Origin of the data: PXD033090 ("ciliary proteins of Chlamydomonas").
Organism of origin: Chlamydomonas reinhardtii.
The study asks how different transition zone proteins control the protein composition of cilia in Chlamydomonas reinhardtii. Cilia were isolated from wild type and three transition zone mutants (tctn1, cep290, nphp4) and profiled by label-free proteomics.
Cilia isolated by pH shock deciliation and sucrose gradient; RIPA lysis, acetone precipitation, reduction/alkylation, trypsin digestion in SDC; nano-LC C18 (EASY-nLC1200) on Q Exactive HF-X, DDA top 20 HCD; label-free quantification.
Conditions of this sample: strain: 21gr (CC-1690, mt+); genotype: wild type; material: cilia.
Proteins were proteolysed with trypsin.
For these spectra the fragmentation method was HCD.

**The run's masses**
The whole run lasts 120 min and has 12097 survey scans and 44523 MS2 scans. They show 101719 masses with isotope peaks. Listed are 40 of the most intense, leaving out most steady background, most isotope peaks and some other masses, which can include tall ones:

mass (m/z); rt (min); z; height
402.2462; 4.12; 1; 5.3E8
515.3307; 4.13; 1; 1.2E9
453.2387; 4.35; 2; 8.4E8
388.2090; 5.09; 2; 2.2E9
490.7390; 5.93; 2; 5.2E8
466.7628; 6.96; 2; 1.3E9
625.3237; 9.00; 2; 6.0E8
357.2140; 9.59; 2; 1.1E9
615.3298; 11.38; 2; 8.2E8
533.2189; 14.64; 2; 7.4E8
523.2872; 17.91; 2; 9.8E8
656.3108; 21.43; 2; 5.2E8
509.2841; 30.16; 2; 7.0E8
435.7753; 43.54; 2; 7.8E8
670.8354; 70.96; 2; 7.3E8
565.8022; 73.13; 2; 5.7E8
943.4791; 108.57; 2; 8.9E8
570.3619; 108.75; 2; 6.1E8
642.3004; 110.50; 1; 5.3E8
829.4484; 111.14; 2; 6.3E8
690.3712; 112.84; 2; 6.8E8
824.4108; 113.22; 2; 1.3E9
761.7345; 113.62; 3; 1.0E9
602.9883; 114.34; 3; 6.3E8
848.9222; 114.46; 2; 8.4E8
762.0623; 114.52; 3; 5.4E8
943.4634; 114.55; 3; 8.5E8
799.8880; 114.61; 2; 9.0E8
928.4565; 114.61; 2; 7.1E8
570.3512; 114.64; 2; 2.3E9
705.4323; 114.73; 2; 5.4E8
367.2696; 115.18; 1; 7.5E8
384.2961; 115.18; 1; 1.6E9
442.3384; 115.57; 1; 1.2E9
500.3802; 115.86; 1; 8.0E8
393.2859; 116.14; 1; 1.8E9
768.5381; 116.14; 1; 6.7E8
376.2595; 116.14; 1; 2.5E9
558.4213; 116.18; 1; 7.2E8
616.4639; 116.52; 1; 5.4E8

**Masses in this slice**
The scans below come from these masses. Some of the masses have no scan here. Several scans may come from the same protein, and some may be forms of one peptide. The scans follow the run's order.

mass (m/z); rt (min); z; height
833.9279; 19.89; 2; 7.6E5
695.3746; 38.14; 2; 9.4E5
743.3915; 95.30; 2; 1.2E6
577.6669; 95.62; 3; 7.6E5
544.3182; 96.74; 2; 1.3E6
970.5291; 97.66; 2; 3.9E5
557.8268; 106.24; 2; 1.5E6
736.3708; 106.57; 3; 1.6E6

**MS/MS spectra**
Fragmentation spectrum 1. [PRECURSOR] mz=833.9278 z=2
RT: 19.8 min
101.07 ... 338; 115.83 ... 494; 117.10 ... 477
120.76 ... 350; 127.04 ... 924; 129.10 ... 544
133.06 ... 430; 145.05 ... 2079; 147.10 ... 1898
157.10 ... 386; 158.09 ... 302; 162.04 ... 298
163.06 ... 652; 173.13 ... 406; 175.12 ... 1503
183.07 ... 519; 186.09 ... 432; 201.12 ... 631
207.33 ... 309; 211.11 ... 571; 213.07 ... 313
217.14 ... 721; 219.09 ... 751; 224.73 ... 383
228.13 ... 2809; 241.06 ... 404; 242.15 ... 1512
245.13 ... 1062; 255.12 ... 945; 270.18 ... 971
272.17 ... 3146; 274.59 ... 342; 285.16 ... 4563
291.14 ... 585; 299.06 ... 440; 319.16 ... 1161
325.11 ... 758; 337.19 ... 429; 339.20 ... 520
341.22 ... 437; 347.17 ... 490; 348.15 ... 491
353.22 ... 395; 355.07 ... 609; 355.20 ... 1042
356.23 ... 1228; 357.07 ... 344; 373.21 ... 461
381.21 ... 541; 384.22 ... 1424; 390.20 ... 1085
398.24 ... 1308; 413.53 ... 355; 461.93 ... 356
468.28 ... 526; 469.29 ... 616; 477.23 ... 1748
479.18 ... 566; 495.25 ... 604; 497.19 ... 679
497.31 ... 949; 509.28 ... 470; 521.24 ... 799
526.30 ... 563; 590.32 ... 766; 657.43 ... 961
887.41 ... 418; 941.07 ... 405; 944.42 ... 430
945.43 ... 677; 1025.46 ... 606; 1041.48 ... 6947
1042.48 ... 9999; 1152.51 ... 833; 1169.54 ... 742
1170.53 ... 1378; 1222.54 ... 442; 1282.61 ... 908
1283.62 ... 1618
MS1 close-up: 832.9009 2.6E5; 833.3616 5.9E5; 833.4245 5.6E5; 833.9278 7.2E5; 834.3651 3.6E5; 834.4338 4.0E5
Ions assigned:
175.12,y1
887.41,y13
944.42,y14
1041.48,y15
521.24,y15++
1169.54,y16
228.13,b2
285.16,b3
384.22,b4
497.31,b5
158.09,y1-NH3
1152.51,y16-NH3
211.11,b2-NH3
356.23,a4
186.09,internal-GGA
270.18,internal-GVL
339.20,internal-LQP
341.22,internal-VLQ
398.24,internal-QGVL
101.07,imm. Q
945.43,y14 isotope
1042.48,y15 isotope
Putative peptide: VQGVLQPGGGGGGGGAGGGAR at M+1
Confidence: strong

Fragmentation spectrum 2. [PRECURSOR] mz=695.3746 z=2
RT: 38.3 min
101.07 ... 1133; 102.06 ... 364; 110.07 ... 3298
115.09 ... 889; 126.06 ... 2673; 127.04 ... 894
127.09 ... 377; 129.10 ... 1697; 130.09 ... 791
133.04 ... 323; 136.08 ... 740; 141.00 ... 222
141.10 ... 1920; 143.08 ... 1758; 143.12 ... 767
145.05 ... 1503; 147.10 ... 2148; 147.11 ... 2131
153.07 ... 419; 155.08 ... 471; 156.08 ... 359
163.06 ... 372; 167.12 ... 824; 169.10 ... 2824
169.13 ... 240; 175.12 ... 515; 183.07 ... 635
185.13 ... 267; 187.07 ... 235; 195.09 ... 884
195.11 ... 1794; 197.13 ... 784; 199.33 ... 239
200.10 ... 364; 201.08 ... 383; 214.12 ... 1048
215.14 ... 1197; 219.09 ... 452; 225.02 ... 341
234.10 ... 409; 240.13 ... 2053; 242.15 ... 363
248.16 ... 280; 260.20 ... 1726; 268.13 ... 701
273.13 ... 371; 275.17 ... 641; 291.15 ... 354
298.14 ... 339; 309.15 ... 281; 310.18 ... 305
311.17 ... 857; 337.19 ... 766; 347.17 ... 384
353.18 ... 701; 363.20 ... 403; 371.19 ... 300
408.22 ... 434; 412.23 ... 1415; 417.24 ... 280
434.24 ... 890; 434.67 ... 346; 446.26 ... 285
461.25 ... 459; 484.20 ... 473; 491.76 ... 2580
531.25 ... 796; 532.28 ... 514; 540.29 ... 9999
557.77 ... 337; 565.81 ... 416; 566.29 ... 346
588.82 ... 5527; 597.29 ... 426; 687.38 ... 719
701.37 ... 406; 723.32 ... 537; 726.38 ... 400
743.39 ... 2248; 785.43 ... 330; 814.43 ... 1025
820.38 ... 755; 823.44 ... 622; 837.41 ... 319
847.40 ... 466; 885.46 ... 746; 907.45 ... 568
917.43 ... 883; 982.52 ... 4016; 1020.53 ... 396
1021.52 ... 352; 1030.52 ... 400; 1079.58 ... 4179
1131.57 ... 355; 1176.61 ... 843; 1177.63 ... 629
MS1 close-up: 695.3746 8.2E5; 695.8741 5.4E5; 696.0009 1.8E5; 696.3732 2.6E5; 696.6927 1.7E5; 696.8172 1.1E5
Ions assigned:
147.11,y1
260.20,y2
446.26,y4
743.39,y7
814.43,y8
885.46,y9
982.52,y10
491.76,y10++
1079.58,y11
540.29,y11++
588.82,y12++
143.08,b2
214.12,b3
311.17,b4
408.22,b5
129.10,y1-H2O
130.09,y1-NH3
115.09,a2
141.10,internal-AP-CO
167.12,internal-PP-CO
169.10,internal-AP
187.07,internal-EG
195.11,internal-PP
240.13,internal-AAP
298.14,internal-PAE
337.19,internal-AAPP
363.20,internal-APPP
434.24,internal-PPPAA
484.20,internal-PAEGE
597.29,internal-PAEGEI
102.06,imm. E
Putative peptide: AAAPPPAAPAEGEIK
Confidence: very strong

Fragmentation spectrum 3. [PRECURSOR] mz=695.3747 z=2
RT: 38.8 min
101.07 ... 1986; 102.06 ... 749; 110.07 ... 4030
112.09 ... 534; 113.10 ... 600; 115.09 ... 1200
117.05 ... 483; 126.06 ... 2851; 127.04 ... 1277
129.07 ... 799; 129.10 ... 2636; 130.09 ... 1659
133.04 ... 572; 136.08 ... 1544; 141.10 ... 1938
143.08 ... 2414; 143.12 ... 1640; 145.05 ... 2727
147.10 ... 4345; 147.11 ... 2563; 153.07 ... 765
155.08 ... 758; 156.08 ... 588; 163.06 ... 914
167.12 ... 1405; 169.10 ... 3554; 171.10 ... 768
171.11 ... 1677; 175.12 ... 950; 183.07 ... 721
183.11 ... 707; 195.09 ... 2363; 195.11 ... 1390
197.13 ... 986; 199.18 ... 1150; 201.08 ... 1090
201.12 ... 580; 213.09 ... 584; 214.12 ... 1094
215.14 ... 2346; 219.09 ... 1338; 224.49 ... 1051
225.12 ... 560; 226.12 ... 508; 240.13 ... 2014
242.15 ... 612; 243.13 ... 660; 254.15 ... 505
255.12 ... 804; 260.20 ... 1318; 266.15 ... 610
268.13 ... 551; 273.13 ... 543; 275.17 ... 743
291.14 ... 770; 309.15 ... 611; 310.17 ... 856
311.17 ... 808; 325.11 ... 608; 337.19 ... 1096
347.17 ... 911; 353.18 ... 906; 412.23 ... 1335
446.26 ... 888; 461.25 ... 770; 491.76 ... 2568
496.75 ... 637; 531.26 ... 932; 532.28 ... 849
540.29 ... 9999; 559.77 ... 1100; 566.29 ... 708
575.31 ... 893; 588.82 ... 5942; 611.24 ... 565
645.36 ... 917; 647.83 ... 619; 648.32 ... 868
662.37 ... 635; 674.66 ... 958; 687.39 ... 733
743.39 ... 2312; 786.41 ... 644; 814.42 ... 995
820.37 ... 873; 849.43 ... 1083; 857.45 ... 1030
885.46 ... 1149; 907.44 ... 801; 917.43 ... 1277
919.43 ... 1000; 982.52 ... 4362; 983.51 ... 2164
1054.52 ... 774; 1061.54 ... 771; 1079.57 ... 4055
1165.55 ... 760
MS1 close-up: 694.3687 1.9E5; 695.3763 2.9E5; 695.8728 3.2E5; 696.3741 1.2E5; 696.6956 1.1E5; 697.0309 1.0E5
The same precursor as scan 2. The peaks in common include scan 2's y7, y8, y9, y10, y10++, y11, y11++ and y12++.
Ions assigned:
147.11,y1
260.20,y2
446.26,y4
575.31,y5
743.39,y7
814.42,y8
885.46,y9
982.52,y10
491.76,y10++
1079.57,y11
540.29,y11++
588.82,y12++
143.08,b2
214.12,b3
311.17,b4
129.10,y1-H2O
130.09,y1-NH3
115.09,a2
240.13,internal-AAP
266.15,internal-APP
102.06,imm. E
Putative peptide: AAAPPPAAPAEGEIK
Confidence: very strong

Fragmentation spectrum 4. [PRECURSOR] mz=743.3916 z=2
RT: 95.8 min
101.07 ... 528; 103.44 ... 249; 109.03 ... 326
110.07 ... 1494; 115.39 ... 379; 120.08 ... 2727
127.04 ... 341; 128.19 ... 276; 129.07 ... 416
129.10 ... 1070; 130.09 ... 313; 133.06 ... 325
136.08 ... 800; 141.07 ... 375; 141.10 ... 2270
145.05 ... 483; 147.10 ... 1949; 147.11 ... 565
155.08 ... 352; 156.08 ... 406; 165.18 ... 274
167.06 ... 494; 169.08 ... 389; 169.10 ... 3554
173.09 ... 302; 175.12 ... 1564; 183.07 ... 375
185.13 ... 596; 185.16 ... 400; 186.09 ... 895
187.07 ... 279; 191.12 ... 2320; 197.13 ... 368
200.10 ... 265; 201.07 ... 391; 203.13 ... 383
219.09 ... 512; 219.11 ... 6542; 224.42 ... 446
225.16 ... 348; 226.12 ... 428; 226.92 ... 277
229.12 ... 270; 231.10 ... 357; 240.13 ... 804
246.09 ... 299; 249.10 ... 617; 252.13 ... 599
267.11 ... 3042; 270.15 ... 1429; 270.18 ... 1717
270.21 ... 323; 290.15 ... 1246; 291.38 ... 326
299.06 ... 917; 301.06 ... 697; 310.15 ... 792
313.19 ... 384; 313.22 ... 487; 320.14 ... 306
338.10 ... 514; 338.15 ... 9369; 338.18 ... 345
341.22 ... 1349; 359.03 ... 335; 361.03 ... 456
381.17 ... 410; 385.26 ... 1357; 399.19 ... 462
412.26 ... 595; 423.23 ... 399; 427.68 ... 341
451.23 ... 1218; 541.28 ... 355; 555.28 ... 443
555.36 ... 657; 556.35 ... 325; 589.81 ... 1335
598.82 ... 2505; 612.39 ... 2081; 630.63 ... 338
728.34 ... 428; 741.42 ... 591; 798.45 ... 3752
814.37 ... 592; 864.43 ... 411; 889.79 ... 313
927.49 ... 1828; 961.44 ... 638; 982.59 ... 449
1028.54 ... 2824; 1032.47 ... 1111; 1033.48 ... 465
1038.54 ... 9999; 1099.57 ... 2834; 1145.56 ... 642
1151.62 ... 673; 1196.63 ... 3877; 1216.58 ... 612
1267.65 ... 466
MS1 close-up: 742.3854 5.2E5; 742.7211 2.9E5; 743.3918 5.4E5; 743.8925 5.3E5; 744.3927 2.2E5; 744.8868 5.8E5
Ions assigned:
175.12,y1
385.26,y3
555.36,y5
612.39,y6
741.42,y7
798.45,y8
927.49,y9
1028.54,y10
1099.57,y11
1196.63,y12
598.82,y12++
1267.65,y13
219.11,b2
290.15,b3
589.81,y12-H2O++
541.28,b6-H2O
191.12,a2
240.13,internal-AAP
252.13,internal-PAT-H2O
270.15,internal-PAT
399.19,internal-PATE
120.08,imm. F
Putative peptide: FAAPATEGEGGLPIR
Confidence: very strong

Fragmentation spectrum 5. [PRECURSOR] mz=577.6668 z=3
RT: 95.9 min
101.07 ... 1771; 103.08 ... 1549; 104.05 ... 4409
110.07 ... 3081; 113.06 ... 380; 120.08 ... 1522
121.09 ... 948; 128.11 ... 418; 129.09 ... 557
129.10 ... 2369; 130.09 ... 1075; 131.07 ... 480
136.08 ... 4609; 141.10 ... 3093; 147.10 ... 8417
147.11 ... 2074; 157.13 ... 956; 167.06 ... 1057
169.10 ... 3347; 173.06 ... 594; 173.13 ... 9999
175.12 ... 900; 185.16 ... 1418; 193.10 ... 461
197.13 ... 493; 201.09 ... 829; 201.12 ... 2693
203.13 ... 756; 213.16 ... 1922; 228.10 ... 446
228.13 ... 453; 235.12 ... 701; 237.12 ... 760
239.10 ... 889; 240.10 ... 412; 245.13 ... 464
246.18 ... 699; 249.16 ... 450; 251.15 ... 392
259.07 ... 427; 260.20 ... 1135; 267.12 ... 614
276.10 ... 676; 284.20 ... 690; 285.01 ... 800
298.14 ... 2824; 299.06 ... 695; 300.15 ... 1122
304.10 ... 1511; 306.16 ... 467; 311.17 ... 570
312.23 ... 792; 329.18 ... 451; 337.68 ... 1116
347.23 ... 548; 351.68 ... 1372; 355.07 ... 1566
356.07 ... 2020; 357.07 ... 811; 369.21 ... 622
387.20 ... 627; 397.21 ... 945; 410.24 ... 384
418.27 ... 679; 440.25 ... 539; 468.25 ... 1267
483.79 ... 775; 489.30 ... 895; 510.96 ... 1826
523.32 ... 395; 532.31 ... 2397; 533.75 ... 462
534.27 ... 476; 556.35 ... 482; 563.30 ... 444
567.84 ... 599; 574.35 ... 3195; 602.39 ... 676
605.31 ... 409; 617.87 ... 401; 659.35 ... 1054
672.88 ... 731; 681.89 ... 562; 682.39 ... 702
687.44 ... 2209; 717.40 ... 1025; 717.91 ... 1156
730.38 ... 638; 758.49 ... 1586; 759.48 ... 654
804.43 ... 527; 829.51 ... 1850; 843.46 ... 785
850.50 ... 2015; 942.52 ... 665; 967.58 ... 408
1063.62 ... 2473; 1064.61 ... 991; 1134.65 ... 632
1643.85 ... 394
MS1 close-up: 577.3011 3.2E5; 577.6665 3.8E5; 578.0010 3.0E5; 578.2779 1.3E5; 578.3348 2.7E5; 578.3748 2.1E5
Ions assigned:
147.11,y1
260.20,y2
489.30,y4
602.39,y5
758.49,y7
829.51,y8
483.79,y9++
1063.62,y10
532.31,y10++
1134.65,y11
567.84,y11++
681.89,y13++
717.40,y14++
510.96,y15+++
201.12,b2
369.21,b4
129.10,y1-H2O
130.09,y1-NH3
523.32,y10-H2O++
672.88,y13-H2O++
173.13,a2
228.13,internal-AGV
298.14,internal-PAE
300.15,internal-AEV
306.16,internal-APH
397.21,internal-VPAE
468.25,internal-PAEVA
101.07,imm. Q
110.07,imm. H
682.39,y13++ isotope
717.91,y14++ isotope
Putative peptide: TVPAEVAPHAGVLTQLK
Confidence: very strong

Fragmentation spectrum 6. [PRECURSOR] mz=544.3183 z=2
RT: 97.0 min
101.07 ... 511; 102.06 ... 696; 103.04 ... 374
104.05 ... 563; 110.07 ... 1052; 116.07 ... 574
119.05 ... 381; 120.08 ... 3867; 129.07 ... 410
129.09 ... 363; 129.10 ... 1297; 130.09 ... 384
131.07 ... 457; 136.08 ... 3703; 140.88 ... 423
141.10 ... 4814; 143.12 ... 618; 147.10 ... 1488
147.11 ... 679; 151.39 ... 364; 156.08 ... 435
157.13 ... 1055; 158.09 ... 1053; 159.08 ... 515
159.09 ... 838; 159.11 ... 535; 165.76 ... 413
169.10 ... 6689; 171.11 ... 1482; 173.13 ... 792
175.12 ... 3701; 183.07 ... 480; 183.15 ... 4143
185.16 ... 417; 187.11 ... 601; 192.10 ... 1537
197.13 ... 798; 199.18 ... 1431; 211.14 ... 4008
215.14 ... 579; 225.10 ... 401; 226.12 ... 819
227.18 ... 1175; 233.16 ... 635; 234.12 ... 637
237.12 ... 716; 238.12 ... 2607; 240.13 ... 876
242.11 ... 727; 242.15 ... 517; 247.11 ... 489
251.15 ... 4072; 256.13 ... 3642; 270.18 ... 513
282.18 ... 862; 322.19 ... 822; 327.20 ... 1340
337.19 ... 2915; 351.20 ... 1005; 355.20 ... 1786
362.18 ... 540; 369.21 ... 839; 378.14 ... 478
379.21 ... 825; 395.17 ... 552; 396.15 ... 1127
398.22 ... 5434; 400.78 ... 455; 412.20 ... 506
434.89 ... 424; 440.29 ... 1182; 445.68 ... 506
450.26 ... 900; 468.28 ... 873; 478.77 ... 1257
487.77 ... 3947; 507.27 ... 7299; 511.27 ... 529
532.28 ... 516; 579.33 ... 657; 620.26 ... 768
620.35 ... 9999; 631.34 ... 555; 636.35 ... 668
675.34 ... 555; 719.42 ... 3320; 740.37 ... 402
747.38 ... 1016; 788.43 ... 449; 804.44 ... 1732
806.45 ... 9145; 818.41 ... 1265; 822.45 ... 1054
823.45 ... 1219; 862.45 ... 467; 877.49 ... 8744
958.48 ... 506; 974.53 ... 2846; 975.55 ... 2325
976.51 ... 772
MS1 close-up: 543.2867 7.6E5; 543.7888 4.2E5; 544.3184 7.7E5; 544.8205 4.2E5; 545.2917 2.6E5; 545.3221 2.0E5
Ions assigned:
175.12,y1
322.19,y2
379.21,y3
507.27,y5
620.35,y6
719.42,y7
806.45,y8
877.49,y9
974.53,y10
487.77,y10++
211.14,b2
282.18,b3
369.21,b4
468.28,b5
158.09,y1-NH3
362.18,y3-NH3
478.77,y10-H2O++
351.20,b4-H2O
183.15,a2
440.29,a5
101.07,internal-GA-CO
129.07,internal-GA
141.10,internal-PA-CO
143.12,internal-LG-CO
159.08,internal-AS
159.11,internal-SV-CO
169.10,internal-PA
171.11,internal-LG
187.11,internal-SV
238.12,internal-PAS-H2O
242.15,internal-LGA
256.13,internal-PAS
270.18,internal-VLG
355.20,internal-PASV
120.08,imm. F
Putative peptide: LPASVLGAGFR
Confidence: very strong

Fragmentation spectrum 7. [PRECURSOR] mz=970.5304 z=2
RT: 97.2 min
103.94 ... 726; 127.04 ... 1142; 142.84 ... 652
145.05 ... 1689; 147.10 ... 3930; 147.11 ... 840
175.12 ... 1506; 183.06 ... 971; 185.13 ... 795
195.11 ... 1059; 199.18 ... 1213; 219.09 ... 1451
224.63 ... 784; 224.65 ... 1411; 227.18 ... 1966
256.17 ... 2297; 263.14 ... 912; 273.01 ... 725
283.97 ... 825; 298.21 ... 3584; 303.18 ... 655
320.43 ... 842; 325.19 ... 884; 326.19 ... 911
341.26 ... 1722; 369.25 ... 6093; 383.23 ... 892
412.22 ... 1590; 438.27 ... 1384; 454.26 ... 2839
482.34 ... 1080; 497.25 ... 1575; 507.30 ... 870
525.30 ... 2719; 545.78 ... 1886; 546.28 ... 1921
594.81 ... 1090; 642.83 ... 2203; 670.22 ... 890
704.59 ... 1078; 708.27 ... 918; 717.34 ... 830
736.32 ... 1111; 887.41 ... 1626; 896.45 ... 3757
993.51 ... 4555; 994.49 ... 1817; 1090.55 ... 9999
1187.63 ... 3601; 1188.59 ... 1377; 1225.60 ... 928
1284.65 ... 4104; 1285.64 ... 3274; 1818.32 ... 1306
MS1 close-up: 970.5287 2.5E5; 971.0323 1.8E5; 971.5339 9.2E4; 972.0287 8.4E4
Ions assigned:
147.11,y1
896.45,y10
993.51,y11
497.25,y11++
1090.55,y12
545.78,y12++
1187.63,y13
1284.65,y14
642.83,y14++
227.18,b2
298.21,b3
369.25,b4
482.34,b5
199.18,a2
341.26,a4
185.13,internal-IA
195.11,internal-PP
256.17,internal-IAA
546.28,y12++ isotope
Putative peptide: IIAAISSPPPPPPTGPGADGK
Confidence: very strong

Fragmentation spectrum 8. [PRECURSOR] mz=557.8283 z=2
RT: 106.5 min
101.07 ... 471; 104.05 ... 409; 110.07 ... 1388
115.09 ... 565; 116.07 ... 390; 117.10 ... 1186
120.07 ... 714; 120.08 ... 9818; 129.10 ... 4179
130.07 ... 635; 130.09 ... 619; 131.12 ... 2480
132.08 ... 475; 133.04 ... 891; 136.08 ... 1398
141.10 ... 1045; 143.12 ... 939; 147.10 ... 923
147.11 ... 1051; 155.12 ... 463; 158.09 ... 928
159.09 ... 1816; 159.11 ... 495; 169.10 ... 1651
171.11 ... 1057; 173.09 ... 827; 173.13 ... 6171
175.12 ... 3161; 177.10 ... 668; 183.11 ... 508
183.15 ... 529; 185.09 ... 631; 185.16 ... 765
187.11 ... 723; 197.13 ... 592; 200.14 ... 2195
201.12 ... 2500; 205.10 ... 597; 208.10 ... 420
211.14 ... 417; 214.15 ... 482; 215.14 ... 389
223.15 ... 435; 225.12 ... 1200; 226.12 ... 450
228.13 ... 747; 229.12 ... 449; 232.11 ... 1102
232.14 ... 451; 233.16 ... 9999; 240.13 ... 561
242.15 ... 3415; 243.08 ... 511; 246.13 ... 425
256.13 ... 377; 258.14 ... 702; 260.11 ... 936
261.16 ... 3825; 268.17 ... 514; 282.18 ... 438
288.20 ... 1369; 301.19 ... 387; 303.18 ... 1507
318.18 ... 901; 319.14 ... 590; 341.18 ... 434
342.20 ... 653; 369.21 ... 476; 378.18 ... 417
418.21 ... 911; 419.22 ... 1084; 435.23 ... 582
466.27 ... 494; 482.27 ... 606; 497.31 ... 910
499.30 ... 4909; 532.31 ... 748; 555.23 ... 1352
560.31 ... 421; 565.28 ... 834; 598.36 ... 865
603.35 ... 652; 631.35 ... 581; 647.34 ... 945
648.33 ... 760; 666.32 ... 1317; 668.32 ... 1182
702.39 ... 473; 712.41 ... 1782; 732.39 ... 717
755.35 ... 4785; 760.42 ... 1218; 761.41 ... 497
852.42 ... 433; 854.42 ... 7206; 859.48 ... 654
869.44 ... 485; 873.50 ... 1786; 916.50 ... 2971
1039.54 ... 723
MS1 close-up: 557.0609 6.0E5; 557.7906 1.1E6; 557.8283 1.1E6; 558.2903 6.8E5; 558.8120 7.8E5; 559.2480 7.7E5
Ions assigned:
147.11,y1
261.16,y2
318.18,y3
419.22,y4
532.31,y5
647.34,y6
760.42,y7
873.50,y8
242.15,b2
129.10,y1-H2O
130.09,y1-NH3
258.14,y5-NH3++
225.12,b2-NH3
214.15,a2
101.07,imm. Q
Putative peptide: LQLLDLTGNK
Confidence: strong
Likely interfering peptide: FIVSLC[+57.0215]YGR/2 at m/z 557.79, with y1 175.12, y2 232.14, y4 555.23, y5 668.32, y6 755.35, y7 854.42

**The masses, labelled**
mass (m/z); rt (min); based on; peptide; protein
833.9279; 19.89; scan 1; VQGVLQPGGGGGGGGAGGGAR at M+1; Uncharacterized protein (A0A2K3DZT4)
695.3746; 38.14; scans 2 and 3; AAAPPPAAPAEGEIK; Uncharacterized protein (A0A2K3DZT4)
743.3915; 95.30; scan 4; FAAPATEGEGGLPIR; Uncharacterized protein (A0A2K3DZT4)
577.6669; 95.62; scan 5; TVPAEVAPHAGVLTQLK; Uncharacterized protein (A0A2K3DZT4)
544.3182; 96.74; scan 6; LPASVLGAGFR; Uncharacterized protein (A0A2K3DZT4)
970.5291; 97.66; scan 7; IIAAISSPPPPPPTGPGADGK; Uncharacterized protein (A0A2K3DZT4)
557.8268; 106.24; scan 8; LQLLDLTGNK; Uncharacterized protein (A0A2K3DZT4)
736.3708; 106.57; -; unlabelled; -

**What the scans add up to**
- Scans 1, 2, 3, 4, 5, 6, 7 and 8: 7 peptides of Uncharacterized protein (CHLRE_03g205697v5, A0A2K3DZT4). These scans cover residues 50-59, 181-191, 214-228, 604-620, 904-918, 980-1000 and 1038-1058 of its 1152 residues.